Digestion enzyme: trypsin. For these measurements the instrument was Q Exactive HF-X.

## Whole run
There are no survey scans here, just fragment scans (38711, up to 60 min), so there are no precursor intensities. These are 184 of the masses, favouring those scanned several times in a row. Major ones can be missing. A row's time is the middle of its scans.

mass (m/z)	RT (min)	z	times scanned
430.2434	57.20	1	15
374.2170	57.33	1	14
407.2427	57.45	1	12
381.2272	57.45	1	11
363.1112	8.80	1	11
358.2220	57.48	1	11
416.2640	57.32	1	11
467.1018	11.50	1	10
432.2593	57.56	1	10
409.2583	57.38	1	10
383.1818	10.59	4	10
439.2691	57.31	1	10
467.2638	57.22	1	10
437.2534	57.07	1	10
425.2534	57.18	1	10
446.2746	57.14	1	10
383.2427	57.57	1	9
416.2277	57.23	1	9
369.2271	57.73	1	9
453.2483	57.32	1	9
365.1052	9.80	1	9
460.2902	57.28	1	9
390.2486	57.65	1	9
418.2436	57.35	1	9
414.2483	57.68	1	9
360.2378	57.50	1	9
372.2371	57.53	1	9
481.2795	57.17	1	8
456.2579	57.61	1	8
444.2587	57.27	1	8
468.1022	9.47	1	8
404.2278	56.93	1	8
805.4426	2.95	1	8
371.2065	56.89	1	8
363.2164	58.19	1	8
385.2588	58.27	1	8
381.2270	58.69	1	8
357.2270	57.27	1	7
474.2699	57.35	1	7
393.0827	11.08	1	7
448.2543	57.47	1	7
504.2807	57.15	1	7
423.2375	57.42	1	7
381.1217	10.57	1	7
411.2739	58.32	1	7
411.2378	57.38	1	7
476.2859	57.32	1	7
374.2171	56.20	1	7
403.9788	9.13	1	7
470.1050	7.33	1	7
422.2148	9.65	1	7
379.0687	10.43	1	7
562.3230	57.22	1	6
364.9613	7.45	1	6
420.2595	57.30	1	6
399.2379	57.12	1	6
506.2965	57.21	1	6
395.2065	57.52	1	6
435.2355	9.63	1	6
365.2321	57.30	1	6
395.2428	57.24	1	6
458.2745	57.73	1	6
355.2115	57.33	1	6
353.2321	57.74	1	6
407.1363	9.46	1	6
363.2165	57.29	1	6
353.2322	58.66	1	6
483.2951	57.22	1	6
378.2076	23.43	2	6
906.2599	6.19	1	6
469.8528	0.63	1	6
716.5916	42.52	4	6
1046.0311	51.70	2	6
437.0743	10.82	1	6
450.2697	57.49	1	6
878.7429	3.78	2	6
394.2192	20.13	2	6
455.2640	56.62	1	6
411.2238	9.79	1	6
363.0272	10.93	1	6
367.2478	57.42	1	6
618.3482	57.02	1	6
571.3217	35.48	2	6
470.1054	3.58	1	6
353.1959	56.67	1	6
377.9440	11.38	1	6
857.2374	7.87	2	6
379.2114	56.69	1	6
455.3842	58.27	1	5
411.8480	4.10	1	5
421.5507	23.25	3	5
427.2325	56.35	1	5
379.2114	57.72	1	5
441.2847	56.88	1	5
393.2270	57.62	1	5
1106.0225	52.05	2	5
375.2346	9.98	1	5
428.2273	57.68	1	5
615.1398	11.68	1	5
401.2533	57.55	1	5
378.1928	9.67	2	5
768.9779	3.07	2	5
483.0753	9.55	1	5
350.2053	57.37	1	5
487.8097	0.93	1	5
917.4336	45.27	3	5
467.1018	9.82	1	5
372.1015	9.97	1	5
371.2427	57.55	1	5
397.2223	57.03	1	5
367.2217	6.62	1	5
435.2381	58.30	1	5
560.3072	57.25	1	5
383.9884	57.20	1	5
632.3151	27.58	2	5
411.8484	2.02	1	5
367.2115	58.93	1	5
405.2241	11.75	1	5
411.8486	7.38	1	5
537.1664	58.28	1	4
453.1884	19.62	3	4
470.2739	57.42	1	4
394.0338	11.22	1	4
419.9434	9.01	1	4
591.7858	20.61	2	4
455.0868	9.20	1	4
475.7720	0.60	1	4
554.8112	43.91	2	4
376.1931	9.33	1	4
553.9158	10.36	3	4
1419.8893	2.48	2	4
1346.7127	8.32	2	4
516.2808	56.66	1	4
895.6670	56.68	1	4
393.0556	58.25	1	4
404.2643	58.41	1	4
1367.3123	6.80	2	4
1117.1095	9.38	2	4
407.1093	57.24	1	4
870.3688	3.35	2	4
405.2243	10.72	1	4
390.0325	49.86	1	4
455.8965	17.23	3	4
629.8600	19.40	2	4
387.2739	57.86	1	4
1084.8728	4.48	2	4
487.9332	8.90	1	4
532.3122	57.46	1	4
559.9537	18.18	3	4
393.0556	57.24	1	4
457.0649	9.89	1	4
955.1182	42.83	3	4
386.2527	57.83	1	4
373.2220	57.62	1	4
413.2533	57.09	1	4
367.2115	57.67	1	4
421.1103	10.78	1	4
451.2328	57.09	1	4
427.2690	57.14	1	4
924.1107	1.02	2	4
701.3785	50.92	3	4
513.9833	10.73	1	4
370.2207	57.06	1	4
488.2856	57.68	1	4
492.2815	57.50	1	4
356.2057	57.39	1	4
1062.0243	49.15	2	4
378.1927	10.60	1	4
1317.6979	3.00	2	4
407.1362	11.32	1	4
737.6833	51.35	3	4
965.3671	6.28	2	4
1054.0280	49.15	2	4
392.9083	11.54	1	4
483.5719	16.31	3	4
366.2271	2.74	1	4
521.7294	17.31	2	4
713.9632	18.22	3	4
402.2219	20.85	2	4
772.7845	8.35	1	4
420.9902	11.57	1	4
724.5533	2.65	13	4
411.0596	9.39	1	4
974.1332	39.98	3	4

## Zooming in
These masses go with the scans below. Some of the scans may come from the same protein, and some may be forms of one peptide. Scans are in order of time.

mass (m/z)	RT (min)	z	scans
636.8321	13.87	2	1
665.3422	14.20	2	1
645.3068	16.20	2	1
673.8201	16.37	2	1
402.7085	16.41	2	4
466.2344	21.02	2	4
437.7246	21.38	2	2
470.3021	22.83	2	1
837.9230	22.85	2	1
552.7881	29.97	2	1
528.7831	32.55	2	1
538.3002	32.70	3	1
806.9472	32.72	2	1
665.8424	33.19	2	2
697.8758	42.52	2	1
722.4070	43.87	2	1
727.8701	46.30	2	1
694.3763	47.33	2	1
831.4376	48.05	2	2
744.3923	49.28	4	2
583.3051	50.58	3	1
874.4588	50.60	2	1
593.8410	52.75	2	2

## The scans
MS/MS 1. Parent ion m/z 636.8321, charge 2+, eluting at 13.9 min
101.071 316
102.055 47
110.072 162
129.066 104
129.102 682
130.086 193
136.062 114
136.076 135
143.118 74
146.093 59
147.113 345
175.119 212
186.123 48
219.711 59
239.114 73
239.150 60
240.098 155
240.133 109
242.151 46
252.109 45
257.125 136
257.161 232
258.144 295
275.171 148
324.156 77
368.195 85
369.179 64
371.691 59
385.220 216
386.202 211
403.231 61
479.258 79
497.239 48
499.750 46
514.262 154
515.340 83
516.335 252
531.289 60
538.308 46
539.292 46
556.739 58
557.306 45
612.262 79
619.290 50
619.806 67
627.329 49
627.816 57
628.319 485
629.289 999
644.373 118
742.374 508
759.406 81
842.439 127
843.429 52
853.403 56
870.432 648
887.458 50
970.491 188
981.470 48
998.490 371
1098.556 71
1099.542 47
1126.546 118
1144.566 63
Peak identities: 147.11 = y(1) +K; 275.17 = y(2) +Q; 403.23 = y(3) +Q; 531.29 = y(4) +Q; 644.37 = y(5) +I; 759.41 = y(6) +D; 385.22 = b(3) +RVE; 514.26 = b(4) +E; 629.29 = b(5) +D; 742.37 = b(6) +I; 371.69 = b(6)^2; 870.43 = b(7) +Q; 998.49 = b(8) +Q; 499.75 = b(8)^2; 1126.55 = b(9) +Q; 129.10 = y(1)-18; 130.09 = y(1)-17; 257.16 = y(2)-18; 258.14 = y(2)-17; 386.20 = y(3)-17; 239.15 = b(2)-17; 368.20 = b(3)-17; 497.24 = b(4)-17; 612.26 = b(5)-17; 853.40 = b(7)-17; 981.47 = b(8)-17; 842.44 = a(7); 970.49 = a(8); 1098.56 = a(9); 628.32 = precursor-17^2; 242.15 = IQ internal; 257.13 = QQ internal; 101.07 = imm(Q); 102.06 = imm(E)
First choice: RVEEDIQQQK
How sure: 0.99

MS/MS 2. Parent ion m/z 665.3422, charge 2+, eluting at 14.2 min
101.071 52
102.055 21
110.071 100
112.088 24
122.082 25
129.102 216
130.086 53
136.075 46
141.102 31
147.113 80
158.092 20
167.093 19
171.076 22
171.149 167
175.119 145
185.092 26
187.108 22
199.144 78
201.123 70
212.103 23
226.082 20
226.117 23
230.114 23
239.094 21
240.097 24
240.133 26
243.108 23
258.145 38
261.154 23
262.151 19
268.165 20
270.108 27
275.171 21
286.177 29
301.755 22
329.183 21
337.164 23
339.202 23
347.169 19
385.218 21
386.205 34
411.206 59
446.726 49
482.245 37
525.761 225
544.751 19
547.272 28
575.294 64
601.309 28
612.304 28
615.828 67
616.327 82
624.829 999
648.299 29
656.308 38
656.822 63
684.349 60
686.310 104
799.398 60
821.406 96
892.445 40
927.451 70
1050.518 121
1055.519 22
Peak identities: 147.11 = y(1) +K; 275.17 = y(2) +Q; 686.31 = b(5); 799.40 = b(6) +I; 927.45 = b(7) +Q; 1055.52 = b(8) +Q; 129.10 = y(1)-18; 130.09 = y(1)-17; 258.15 = y(2)-17; 385.22 = y(3)-18; 386.21 = y(3)-17; 656.82 = precursor-17^2; 101.07 = imm(Q); 102.06 = imm(E); 112.09 = imm(R-17)
First choice: (+57.02)-RVEEDIQQQK
How sure: 0.15
Alternatives: RVEE(+57.02)DIQQQK (0.10); RVE(+57.02)EDIQQQK (0.05); RVEED(+57.02)IQQQK (0.05); something else (0.65)
These differ only in where the modification sits.

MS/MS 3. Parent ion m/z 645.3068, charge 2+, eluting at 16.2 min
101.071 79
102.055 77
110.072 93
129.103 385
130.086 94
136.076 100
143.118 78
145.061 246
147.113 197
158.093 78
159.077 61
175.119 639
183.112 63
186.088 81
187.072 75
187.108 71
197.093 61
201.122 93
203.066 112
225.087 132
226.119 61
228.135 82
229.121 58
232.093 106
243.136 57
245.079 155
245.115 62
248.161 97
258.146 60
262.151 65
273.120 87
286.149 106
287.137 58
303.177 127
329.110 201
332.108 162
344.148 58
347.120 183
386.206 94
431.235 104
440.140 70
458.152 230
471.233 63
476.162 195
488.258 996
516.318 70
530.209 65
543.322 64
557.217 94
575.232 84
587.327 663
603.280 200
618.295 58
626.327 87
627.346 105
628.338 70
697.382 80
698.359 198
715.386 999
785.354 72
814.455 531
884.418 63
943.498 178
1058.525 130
Peak identities: 175.12 = y(1) +R; 303.18 = y(2) +Q; 431.24 = y(3) +Q; 488.26 = y(4) +G; 587.33 = y(5) +V; 715.39 = y(6) +Q; 814.46 = y(7) +V; 943.50 = y(8) +E; 1058.53 = y(9) +D; 145.06 = b(2) +SG; 232.09 = b(3) +S; 347.12 = b(4) +D; 476.16 = b(5) +E; 575.23 = b(6) +V; 158.09 = y(1)-17; 286.15 = y(2)-17; 471.23 = y(4)-17; 698.36 = y(6)-17; 329.11 = b(4)-18; 458.15 = b(5)-18; 557.22 = b(6)-18; 186.09 = GQ internal; 203.07 = SD internal; 228.14 = VQ internal; 245.08 = DE internal; 332.11 = SDE internal; 344.15 = DEV internal; 101.07 = imm(Q); 102.06 = imm(E)
First choice: SGSDEVQVGQQR
How sure: 0.99

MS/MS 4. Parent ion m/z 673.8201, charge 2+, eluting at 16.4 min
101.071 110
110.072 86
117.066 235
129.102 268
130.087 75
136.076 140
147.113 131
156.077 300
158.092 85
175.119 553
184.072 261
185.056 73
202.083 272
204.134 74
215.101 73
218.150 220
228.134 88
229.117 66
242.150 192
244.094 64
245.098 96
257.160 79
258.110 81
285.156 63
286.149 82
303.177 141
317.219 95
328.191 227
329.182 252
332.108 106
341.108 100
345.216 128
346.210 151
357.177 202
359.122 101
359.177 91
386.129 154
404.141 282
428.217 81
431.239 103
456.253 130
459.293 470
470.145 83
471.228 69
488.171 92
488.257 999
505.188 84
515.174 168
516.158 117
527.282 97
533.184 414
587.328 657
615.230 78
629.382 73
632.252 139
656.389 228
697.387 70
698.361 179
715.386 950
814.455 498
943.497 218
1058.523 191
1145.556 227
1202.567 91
Against scan 3, this peptide measures about 57.03 Da heavier. The peaks in common include scan 3's y(2), y(3), y(4), y(5), y(6), y(7), y(8) and y(9). Moved by the same mass: scan 3's b(2) to 202.08, b(4) to 404.14, b(5) to 533.18, b(6) to 632.25.
Peak identities: 175.12 = y(1) +R; 303.18 = y(2) +Q; 431.24 = y(3) +Q; 488.26 = y(4) +G; 587.33 = y(5) +V; 715.39 = y(6) +Q; 814.46 = y(7) +V; 943.50 = y(8) +E; 1058.52 = y(9) +D; 1145.56 = y(10) +S; 1202.57 = y(11) +G; 202.08 = b(2) +(+57.02)-SG; 404.14 = b(4) +SD; 533.18 = b(5) +E; 632.25 = b(6) +V; 158.09 = y(1)-17; 286.15 = y(2)-17; 471.23 = y(4)-17; 698.36 = y(6)-17; 184.07 = b(2)-18; 386.13 = b(4)-18; 515.17 = b(5)-18; 117.07 = a(1); 505.19 = a(5); 228.13 = VQ internal; 229.12 = EV internal; 285.16 = QVG internal; 332.11 = SDE internal; 357.18 = EVQ internal; 101.07 = imm(Q)
First choice: (+57.02)-SGSDEVQVGQQR
How sure: 0.85
Alternatives: something else (0.15)

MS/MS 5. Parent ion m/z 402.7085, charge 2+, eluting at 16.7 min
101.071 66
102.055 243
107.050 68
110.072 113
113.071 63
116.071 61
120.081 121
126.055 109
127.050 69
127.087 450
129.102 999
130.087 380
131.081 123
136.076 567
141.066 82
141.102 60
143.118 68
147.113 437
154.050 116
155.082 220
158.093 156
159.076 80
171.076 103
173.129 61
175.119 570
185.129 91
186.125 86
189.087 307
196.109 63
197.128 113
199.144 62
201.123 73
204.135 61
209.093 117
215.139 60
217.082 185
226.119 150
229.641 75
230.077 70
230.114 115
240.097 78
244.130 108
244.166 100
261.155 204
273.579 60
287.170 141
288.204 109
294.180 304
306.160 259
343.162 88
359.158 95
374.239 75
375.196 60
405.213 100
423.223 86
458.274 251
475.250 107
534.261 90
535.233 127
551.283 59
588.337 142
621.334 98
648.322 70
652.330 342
Peak identities: 147.11 = y(1) +K; 261.16 = y(2) +N; 475.25 = y(4) +DV; 588.34 = y(5) +L; 217.08 = b(2) +SE; 129.10 = y(1)-18; 130.09 = y(1)-17; 244.13 = y(2)-17; 189.09 = a(2); 102.06 = imm(E)
First choice: SELDVNK
How sure: 0.25
Alternatives: (+57.02)-EAGITEK (0.05); something else (0.70)

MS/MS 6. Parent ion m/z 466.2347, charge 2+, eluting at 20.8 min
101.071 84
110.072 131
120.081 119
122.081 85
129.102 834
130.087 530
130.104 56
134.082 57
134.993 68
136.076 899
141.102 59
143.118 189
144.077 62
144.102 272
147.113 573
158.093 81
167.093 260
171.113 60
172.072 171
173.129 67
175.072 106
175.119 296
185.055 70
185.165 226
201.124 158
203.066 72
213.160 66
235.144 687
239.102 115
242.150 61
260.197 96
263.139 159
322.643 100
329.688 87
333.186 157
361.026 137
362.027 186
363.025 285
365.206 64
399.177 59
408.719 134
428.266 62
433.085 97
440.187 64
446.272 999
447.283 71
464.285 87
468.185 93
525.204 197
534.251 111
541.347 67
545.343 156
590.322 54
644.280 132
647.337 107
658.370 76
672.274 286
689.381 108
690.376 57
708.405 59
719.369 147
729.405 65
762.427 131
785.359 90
Peak identities: 147.11 = y(1) +K; 260.20 = y(2) +L; 464.29 = y(4) +GF; 658.37 = y(5) +H(+57.02); 329.69 = y(5)^2; 729.41 = y(6) +A; 365.21 = y(6)^2; 408.72 = y(7)^2 +S; 203.07 = b(2) +DS; 468.19 = b(4) +AH(+57.02); 525.20 = b(5) +G; 672.27 = b(6) +F; 785.36 = b(7) +L; 129.10 = y(1)-18; 130.09 = y(1)-17; 185.06 = b(2)-18; 175.07 = a(2); 440.19 = a(4); 644.28 = a(6); 399.18 = H(+57.02)GF internal; 110.07 = imm(H); 120.08 = imm(F); 130.10 = y(1)-18+i
First choice: DSAH(+57.02)GFLK
How sure: 0.90

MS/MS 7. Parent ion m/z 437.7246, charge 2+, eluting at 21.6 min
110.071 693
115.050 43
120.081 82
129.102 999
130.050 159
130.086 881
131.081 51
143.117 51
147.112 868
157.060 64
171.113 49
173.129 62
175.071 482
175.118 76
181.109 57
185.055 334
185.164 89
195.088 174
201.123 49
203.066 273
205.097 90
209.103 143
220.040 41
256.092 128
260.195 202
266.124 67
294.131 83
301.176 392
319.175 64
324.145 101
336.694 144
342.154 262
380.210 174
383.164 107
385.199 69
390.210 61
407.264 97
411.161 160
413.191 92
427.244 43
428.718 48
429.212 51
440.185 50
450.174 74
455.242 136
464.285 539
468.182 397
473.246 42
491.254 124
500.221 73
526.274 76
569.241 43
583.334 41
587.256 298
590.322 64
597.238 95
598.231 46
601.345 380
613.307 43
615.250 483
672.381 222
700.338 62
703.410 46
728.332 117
Relative to scan 6, this peptide measures about 57.02 Da lighter. The peaks in common include that scan's b(2), y(1), y(2) and y(4). Shifted by that mass: that scan's b(4) to 411.16, b(5) to 468.18, b(6) to 615.25, b(7) to 728.33, y(5) to 601.35.
Peak identities: 147.11 = y(1) +K; 260.20 = y(2) +L; 407.26 = y(3) +F; 464.29 = y(4) +G; 601.35 = y(5) +H; 301.18 = y(5)^2; 672.38 = y(6) +A; 336.69 = y(6)^2; 380.21 = y(7)^2 +S; 203.07 = b(2) +DS; 411.16 = b(4) +AH; 468.18 = b(5) +G; 615.25 = b(6) +F; 728.33 = b(7) +L; 129.10 = y(1)-18; 130.09 = y(1)-17; 185.06 = b(2)-18; 256.09 = b(3)-18; 450.17 = b(5)-18; 597.24 = b(6)-18; 175.07 = a(2); 383.16 = a(4); 440.19 = a(5); 587.26 = a(6); 700.34 = a(7); 428.72 = precursor-18^2; 429.21 = precursor-17^2; 181.11 = AH-28 internal; 195.09 = HG internal; 205.10 = GF internal; 209.10 = AH internal; 266.12 = AHG internal; 342.15 = HGF internal; 413.19 = AHGF internal; 455.24 = HGFL internal; 110.07 = imm(H); 120.08 = imm(F)
First choice: DSAHGFLK
How sure: 0.99

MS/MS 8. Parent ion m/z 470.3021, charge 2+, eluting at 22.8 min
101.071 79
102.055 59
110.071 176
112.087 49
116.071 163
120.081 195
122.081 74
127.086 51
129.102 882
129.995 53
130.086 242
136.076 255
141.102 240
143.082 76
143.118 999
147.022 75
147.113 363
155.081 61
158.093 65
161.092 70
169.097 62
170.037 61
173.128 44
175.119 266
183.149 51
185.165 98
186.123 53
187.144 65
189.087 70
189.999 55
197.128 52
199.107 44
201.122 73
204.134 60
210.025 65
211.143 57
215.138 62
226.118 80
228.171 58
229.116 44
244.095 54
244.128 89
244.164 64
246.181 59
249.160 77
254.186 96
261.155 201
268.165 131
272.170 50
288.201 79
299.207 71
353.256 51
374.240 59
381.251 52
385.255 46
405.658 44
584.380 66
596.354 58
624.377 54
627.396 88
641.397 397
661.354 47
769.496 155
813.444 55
Peak identities: 147.11 = y(1) +K; 261.16 = y(2) +N; 374.24 = y(3) +L; 244.16 = y(4)^2 +L; 584.38 = y(5) +P; 641.40 = y(6) +G; 769.50 = y(7) +K; 385.26 = y(7)^2; 299.21 = b(2) +(+57.02)-LK; 129.10 = y(1)-18; 130.09 = y(1)-17; 244.13 = y(2)-17; 624.38 = y(6)-17; 143.12 = a(1); 268.17 = GPL internal; 381.25 = GPLL internal
First choice: (+57.02)-LKGPLLNK
How sure: 0.85
Alternatives: something else (0.15)

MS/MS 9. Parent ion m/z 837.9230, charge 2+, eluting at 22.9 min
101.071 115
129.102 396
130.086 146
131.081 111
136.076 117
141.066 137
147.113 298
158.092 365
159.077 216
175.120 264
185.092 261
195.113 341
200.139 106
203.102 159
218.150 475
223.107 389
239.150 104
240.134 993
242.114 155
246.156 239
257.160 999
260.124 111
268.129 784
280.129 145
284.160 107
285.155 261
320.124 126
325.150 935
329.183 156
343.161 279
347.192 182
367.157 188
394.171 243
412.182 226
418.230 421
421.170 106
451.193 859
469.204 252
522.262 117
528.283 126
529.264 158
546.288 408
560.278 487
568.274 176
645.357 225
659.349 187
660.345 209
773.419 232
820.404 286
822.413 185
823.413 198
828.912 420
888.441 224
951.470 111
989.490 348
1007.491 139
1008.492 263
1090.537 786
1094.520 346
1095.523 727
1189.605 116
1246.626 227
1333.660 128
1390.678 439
Peak identities: nothing assigned
First choice: no reliable match

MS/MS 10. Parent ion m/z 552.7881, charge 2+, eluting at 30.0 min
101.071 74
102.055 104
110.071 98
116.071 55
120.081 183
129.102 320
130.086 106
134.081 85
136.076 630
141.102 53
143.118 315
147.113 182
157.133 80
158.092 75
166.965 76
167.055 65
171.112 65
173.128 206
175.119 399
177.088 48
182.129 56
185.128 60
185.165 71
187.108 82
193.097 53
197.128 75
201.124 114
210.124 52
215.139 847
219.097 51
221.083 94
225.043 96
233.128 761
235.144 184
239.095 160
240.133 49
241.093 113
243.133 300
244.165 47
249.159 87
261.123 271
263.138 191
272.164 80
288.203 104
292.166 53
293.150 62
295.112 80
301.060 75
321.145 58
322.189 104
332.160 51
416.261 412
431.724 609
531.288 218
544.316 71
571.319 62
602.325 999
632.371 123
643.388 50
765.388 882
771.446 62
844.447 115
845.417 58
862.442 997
Peak identities: 175.12 = y(1) +R; 288.20 = y(2) +L; 416.26 = y(3) +Q; 531.29 = y(4) +D; 602.33 = y(5) +A; 765.39 = y(6) +Y; 862.44 = y(7) +P; 431.72 = y(7)^2; 243.13 = b(2) +LE; 158.09 = y(1)-17; 293.15 = y(5)-17^2; 845.42 = y(7)-17; 215.14 = a(2); 233.13 = PY-28 internal; 261.12 = PY internal; 332.16 = PYA internal; 101.07 = imm(Q); 102.06 = imm(E); 136.08 = imm(Y)
First choice: LEPYADQLR
How sure: 0.98

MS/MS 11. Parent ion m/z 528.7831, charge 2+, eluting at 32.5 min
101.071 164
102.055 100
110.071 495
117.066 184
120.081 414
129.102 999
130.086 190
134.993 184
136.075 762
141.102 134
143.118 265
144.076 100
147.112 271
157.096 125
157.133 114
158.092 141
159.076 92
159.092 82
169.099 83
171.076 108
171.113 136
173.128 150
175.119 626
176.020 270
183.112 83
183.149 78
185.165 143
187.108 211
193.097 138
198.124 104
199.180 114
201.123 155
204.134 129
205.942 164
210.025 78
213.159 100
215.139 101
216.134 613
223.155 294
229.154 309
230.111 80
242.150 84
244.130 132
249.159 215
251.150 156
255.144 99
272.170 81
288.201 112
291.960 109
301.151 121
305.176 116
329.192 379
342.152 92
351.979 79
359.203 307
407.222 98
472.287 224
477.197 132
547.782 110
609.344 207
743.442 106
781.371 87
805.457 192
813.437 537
Peak identities: 175.12 = y(1) +R; 359.20 = y(3) +PS; 472.29 = y(4) +L; 609.34 = y(5) +H; 305.18 = y(5)^2; 813.44 = y(7) +GF; 407.22 = y(7)^2; 244.13 = b(2) +(+57.02)-SV; 301.15 = b(3) +G; 158.09 = y(1)-17; 117.07 = a(1); 216.13 = a(2); 110.07 = imm(H); 120.08 = imm(F)
First choice: (+57.02)-SVGFHLPSR
How sure: 0.70
Alternatives: something else (0.30)

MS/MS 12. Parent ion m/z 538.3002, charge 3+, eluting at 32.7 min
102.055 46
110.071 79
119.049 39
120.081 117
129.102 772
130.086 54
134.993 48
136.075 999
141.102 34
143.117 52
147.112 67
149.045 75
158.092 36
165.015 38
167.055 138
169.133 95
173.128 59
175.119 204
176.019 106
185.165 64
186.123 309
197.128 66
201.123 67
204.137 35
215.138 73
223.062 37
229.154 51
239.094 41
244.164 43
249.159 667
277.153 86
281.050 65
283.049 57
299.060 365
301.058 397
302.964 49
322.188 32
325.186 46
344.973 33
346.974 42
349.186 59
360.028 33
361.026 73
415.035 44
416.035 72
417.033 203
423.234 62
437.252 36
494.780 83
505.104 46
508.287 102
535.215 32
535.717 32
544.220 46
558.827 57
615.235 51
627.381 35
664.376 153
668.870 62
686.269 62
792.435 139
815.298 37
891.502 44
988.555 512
Peak identities: 175.12 = y(1) +R; 437.25 = y(3) +YV; 508.29 = y(4) +A; 664.38 = y(6) +GV; 792.44 = y(7) +Q; 891.50 = y(8) +V; 988.56 = y(9) +P; 494.78 = y(9)^2; 558.83 = y(10)^2 +K; 668.87 = y(12)^2 +YG; 277.15 = b(2) +YI; 158.09 = y(1)-17; 249.16 = a(2); 169.13 = PV-28 internal; 186.12 = GK internal; 197.13 = PV internal; 325.19 = PVQ internal; 349.19 = YGK internal; 136.08 = imm(Y)
First choice: YIYGKPVQGVAYVR
How sure: 0.99

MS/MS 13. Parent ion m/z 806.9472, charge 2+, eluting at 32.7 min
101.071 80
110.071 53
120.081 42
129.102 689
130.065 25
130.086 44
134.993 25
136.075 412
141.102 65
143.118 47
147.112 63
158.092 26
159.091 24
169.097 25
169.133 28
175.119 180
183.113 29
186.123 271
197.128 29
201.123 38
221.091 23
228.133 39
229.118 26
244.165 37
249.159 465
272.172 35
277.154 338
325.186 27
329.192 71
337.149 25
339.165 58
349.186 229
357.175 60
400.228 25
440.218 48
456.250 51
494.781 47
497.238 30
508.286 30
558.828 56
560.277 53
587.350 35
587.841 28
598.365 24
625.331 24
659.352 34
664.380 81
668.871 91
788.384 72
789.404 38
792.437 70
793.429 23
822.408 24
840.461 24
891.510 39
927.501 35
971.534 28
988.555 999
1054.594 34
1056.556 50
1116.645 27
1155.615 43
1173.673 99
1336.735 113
Same neutral mass as scan 12, at another charge and at about the same time. Recurring here: that scan's y(4), y(6), y(7), y(8), y(9), y(9)^2, y(10)^2 and y(12)^2.
Peak identities: 175.12 = y(1) +R; 508.29 = y(4) +AYV; 664.38 = y(6) +GV; 792.44 = y(7) +Q; 891.51 = y(8) +V; 988.56 = y(9) +P; 494.78 = y(9)^2; 1116.65 = y(10) +K; 558.83 = y(10)^2; 1173.67 = y(11) +G; 1336.74 = y(12) +Y; 668.87 = y(12)^2; 277.15 = b(2) +YI; 440.22 = b(3) +Y; 497.24 = b(4) +G; 625.33 = b(5) +K; 158.09 = y(1)-17; 971.53 = y(9)-17; 249.16 = a(2); 169.13 = PV-28 internal; 186.12 = GK internal; 197.13 = PV internal; 221.09 = YG internal; 228.13 = VQ internal; 325.19 = PVQ internal; 349.19 = YGK internal; 101.07 = imm(Q); 136.08 = imm(Y)
First choice: YIYGKPVQGVAYVR
How sure: 0.99

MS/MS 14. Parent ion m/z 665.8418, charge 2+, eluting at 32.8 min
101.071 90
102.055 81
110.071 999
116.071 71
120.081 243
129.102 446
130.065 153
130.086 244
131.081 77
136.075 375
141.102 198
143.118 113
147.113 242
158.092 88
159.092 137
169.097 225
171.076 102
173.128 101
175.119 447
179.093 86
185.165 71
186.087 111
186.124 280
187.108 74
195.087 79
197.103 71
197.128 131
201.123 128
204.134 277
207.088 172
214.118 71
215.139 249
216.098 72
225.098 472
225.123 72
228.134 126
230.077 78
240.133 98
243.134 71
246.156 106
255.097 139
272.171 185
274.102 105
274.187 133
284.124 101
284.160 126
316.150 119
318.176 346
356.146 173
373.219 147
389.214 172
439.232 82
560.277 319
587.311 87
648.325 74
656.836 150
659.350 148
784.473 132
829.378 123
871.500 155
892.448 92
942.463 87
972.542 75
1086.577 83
Peak identities: nothing assigned
First choice: unidentified

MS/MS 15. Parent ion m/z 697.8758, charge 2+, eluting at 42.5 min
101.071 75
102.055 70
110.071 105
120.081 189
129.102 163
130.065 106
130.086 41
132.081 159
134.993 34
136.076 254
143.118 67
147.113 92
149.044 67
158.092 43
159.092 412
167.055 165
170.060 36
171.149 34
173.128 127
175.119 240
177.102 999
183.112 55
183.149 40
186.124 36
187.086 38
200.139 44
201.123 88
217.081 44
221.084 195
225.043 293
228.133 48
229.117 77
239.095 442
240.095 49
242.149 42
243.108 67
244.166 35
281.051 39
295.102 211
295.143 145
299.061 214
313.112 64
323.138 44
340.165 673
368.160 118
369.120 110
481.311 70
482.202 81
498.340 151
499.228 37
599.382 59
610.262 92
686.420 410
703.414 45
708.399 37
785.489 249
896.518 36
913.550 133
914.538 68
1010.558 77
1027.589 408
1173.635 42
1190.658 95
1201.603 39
Peak identities: 175.12 = y(1) +R; 498.34 = y(4) +PLL; 599.38 = y(5) +T; 686.42 = y(6) +S; 785.49 = y(7) +V; 913.55 = y(8) +Q; 1027.59 = y(9) +N; 1190.66 = y(10) +Y; 368.16 = b(2) +(+57.02)-FY; 482.20 = b(3) +N; 610.26 = b(4) +Q; 158.09 = y(1)-17; 481.31 = y(4)-17; 896.52 = y(8)-17; 1010.56 = y(9)-17; 1173.64 = y(10)-17; 177.10 = a(1); 340.17 = a(2); 200.14 = QV-28 internal; 228.13 = QV internal; 243.11 = NQ internal; 101.07 = imm(Q); 120.08 = imm(F); 136.08 = imm(Y)
First choice: (+57.02)-FYNQVSTPLLR
How sure: 0.85
Alternatives: something else (0.15)

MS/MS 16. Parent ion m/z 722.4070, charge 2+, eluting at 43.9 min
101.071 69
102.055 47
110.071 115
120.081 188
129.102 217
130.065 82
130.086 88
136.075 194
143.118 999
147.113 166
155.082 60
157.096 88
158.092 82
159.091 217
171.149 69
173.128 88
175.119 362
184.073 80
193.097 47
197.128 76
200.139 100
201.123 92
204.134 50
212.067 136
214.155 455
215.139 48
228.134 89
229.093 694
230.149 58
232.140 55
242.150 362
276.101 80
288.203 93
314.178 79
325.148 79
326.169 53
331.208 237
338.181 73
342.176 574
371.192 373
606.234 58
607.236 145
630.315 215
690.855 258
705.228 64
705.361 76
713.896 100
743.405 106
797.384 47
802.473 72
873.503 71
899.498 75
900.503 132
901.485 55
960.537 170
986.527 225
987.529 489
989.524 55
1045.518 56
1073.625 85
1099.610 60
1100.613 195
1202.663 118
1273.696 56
Peak identities: 147.11 = y(1) +K; 802.47 = y(7); 873.50 = y(8) +A; 960.54 = y(9) +S; 1073.63 = y(10) +L; 1202.66 = y(11) +E; 1273.70 = y(12) +A; 242.15 = b(2) +(+57.02)-IA; 371.19 = b(3) +E; 129.10 = y(1)-18; 130.09 = y(1)-17; 143.12 = a(1); 214.16 = a(2); 713.90 = precursor-17^2; 101.07 = imm(Q); 102.06 = imm(E)
First choice: (+57.02)-IAELSATAQEIIK
How sure: 0.85
Alternatives: something else (0.15)

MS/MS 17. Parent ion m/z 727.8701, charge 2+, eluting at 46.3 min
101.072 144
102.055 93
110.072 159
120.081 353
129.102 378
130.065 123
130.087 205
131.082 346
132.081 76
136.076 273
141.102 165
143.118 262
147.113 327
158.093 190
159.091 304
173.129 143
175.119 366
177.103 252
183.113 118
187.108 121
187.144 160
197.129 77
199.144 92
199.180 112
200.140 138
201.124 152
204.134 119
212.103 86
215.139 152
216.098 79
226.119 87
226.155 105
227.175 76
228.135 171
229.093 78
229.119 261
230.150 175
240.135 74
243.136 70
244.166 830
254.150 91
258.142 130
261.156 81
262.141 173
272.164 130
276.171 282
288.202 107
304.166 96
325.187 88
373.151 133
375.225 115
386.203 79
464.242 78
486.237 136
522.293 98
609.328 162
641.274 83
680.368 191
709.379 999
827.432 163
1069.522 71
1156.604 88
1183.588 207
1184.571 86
Peak identities: 147.11 = y(1) +K; 262.14 = y(2) +D; 375.23 = y(3) +I; 522.29 = y(4) +F; 609.33 = y(5) +S; 680.37 = y(6) +A; 827.43 = y(7) +F; 1069.52 = y(9) +NQ; 1183.59 = y(10) +N; 272.16 = b(2) +(+57.02)-TL; 386.20 = b(3) +N; 129.10 = y(1)-18; 130.09 = y(1)-17; 254.15 = b(2)-18; 131.08 = a(1); 244.17 = a(2); 101.07 = imm(Q); 120.08 = imm(F)
First choice: (+57.02)-TLNNQFASFIDK
How sure: 0.65
Alternatives: something else (0.35)

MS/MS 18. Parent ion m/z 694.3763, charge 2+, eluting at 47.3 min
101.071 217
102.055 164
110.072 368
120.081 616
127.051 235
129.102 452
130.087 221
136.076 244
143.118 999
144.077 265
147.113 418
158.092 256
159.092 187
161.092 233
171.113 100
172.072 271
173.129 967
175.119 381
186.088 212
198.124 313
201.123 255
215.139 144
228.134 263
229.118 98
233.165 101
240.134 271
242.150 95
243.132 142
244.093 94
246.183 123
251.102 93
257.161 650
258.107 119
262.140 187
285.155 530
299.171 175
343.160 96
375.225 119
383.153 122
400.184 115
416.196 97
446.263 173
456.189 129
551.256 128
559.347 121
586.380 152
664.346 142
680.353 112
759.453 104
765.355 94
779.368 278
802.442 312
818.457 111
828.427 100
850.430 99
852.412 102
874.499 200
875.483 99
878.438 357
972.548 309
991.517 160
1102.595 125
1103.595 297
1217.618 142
Peak identities: 175.12 = y(1) +R; 802.44 = y(7); 972.55 = y(9) +GI; 1103.60 = y(10) +M; 171.11 = b(1) +(+57.02)-L; 285.16 = b(2) +N; 416.20 = b(3) +M; 158.09 = y(1)-17; 456.19 = b(4)-17; 143.12 = a(1); 257.16 = a(2); 299.17 = LQG internal; 101.07 = imm(Q)
First choice: (+57.02)-LNMGITDLQGLR
How sure: 0.40
Alternatives: something else (0.60)

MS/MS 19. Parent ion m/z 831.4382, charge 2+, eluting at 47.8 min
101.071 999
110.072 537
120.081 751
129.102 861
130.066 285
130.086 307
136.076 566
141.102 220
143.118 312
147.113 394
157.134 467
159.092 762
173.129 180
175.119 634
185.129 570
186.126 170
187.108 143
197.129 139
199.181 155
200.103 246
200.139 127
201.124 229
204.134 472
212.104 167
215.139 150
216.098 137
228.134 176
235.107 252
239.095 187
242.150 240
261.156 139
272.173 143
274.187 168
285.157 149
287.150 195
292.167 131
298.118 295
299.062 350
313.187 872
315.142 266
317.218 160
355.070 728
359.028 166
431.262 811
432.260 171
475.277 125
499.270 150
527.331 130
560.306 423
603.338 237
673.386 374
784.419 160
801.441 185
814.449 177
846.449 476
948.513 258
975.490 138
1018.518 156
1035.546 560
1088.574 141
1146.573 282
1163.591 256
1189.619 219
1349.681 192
Peak identities: 204.13 = y(1) +K(+57.02); 317.22 = y(2) +L; 431.26 = y(4) +GG; 560.31 = y(5) +E; 673.39 = y(6) +L; 801.44 = y(7) +Q; 948.51 = y(8) +F; 1035.55 = y(9) +S; 1349.68 = y(11) +WQ; 185.13 = b(2) +IA; 313.19 = b(3) +Q; 499.27 = b(4) +W; 186.13 = y(1)-18; 187.11 = y(1)-17; 784.42 = y(7)-17; 1018.52 = y(9)-17; 1146.57 = y(10)-17; 157.13 = a(2); 228.13 = GGL internal; 101.07 = imm(Q); 120.08 = imm(F); 159.09 = imm(W)
First choice: IAQWQSFQLEGGLK(+57.02)
How sure: 0.45
Alternatives: something else (0.55)

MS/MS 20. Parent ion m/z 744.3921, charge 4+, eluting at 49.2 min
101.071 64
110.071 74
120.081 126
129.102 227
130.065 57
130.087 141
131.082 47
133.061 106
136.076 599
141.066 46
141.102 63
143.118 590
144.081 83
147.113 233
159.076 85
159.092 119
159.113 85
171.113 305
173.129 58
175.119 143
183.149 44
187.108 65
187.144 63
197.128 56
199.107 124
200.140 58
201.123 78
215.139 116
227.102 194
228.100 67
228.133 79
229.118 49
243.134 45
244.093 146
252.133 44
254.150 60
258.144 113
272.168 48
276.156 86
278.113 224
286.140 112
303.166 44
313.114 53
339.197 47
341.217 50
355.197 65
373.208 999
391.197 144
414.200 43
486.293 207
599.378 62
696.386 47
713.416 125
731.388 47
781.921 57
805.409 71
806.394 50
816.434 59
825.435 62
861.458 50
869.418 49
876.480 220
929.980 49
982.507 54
Peak identities: nothing assigned
First choice: none found

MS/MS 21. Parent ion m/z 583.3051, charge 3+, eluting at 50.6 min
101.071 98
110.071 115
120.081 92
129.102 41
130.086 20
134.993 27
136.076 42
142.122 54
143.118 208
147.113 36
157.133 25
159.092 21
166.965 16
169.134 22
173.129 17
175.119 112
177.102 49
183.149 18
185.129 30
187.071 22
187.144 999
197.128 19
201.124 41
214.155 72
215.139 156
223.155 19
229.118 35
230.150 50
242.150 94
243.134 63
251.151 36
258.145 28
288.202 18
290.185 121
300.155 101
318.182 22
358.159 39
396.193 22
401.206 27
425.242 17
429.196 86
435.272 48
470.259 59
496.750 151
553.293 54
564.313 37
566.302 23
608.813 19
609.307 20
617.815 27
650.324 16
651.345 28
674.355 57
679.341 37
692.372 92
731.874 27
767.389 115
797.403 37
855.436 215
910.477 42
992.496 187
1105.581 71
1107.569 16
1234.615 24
Peak identities: 175.12 = y(1) +R; 288.20 = y(2) +I; 435.27 = y(3) +F; 564.31 = y(4) +E; 692.37 = y(5) +Q; 855.44 = y(6) +Y; 992.50 = y(7) +H; 496.75 = y(7)^2; 1105.58 = y(8) +L; 553.29 = y(8)^2; 1234.62 = y(9) +E; 617.82 = y(9)^2; 674.36 = y(10)^2 +L; 731.87 = y(11)^2 +D; 767.39 = y(12)^2 +A; 215.14 = b(2) +TI; 401.21 = b(4) +AD; 608.81 = y(9)-18^2; 609.31 = y(9)-17^2; 197.13 = b(2)-18; 187.14 = a(2); 157.13 = IA-28 internal; 185.13 = IA internal; 187.07 = AD internal; 201.12 = DL-28 internal; 223.16 = LH-28 internal; 229.12 = DL internal; 243.13 = LE internal; 251.15 = LH internal; 300.16 = IAD internal; 358.16 = DLE internal; 429.20 = ADLE internal; 101.07 = imm(Q); 110.07 = imm(H); 120.08 = imm(F); 136.08 = imm(Y)
First choice: TIADLELHYQEFIR
How sure: 0.99

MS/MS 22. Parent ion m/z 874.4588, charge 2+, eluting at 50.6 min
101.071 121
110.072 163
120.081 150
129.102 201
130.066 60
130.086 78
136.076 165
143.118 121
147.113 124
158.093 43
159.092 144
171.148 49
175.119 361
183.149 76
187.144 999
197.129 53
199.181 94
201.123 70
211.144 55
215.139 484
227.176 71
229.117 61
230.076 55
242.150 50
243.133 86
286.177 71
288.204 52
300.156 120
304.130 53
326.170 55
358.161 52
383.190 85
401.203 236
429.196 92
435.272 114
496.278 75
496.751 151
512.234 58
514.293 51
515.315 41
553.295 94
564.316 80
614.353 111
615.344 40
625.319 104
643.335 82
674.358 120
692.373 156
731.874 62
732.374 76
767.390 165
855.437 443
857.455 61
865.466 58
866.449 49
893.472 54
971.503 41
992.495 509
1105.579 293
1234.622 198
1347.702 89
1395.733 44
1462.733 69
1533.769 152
Same neutral mass as scan 21, at another charge and at about the same time. Shared peaks include that scan's y(7), y(7)^2, y(8), y(8)^2, y(9), y(10)^2, y(11)^2 and y(12)^2.
Peak identities: 175.12 = y(1) +R; 288.20 = y(2) +I; 435.27 = y(3) +F; 564.32 = y(4) +E; 692.37 = y(5) +Q; 855.44 = y(6) +Y; 992.50 = y(7) +H; 496.75 = y(7)^2; 1105.58 = y(8) +L; 553.30 = y(8)^2; 1234.62 = y(9) +E; 1347.70 = y(10) +L; 674.36 = y(10)^2; 1462.73 = y(11) +D; 731.87 = y(11)^2; 1533.77 = y(12) +A; 767.39 = y(12)^2; 215.14 = b(2) +TI; 286.18 = b(3) +A; 401.20 = b(4) +D; 514.29 = b(5) +L; 643.34 = b(6) +E; 893.47 = b(8) +LH; 158.09 = y(1)-17; 197.13 = b(2)-18; 383.19 = b(4)-18; 496.28 = b(5)-18; 625.32 = b(6)-18; 187.14 = a(2); 201.12 = DL-28 internal; 229.12 = DL internal; 243.13 = LE internal; 300.16 = IAD internal; 358.16 = DLE internal; 429.20 = ADLE internal; 101.07 = imm(Q); 110.07 = imm(H); 120.08 = imm(F); 136.08 = imm(Y); 732.37 = y(11)^2+i
First choice: TIADLELHYQEFIR
How sure: 0.99

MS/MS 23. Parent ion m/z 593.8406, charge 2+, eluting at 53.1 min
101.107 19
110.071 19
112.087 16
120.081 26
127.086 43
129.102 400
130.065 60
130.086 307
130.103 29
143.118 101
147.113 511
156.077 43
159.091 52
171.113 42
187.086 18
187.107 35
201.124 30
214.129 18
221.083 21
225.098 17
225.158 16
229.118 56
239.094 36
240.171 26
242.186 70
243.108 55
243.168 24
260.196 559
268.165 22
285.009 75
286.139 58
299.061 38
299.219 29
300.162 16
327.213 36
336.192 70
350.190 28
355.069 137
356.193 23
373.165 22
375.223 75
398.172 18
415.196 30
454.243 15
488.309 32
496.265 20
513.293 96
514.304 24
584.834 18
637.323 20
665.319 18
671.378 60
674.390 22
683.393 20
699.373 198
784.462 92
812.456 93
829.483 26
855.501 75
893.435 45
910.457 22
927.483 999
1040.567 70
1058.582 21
Peak identities: 147.11 = y(1) +K; 260.20 = y(2) +L; 375.22 = y(3) +D; 488.31 = y(4) +L; 674.39 = y(5) +W; 214.13 = b(1) +(+57.02)-R; 327.21 = b(2) +L; 513.29 = b(3) +W; 699.37 = b(4) +W; 350.19 = b(4)^2; 812.46 = b(5) +L; 927.48 = b(6) +D; 1040.57 = b(7) +L; 129.10 = y(1)-18; 130.09 = y(1)-17; 242.19 = y(2)-18; 243.17 = y(2)-17; 496.27 = b(3)-17; 910.46 = b(6)-17; 299.22 = a(2); 671.38 = a(4); 784.46 = a(5); 584.83 = precursor-18^2; 201.12 = LD-28 internal; 229.12 = LD internal; 373.17 = WW internal; 415.20 = WLD internal; 101.11 = imm(K); 112.09 = imm(R-17); 159.09 = imm(W)
First choice: (+57.02)-RLWWLDLK
How sure: 0.85
Alternatives: something else (0.15)

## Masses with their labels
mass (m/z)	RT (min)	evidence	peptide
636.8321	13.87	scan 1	RVEEDIQQQK
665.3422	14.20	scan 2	(+57.02)-RVEEDIQQQK (only a guess)
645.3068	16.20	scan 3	SGSDEVQVGQQR
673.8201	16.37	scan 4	(+57.02)-SGSDEVQVGQQR
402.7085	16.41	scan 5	SELDVNK (only a guess)
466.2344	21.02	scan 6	DSAH(+57.02)GFLK
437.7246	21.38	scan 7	DSAHGFLK
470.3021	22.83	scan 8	(+57.02)-LKGPLLNK
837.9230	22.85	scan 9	no label
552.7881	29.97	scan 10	LEPYADQLR
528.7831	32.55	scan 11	(+57.02)-SVGFHLPSR (uncertain)
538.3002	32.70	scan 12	YIYGKPVQGVAYVR
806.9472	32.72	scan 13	YIYGKPVQGVAYVR
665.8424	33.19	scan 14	no label
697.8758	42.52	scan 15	(+57.02)-FYNQVSTPLLR
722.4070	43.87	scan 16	(+57.02)-IAELSATAQEIIK
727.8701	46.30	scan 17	(+57.02)-TLNNQFASFIDK (uncertain)
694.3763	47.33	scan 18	(+57.02)-LNMGITDLQGLR (only a guess)
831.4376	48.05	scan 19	IAQWQSFQLEGGLK(+57.02) (only a guess)
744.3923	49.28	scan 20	no label
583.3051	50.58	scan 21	TIADLELHYQEFIR
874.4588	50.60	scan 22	TIADLELHYQEFIR
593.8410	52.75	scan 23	(+57.02)-RLWWLDLK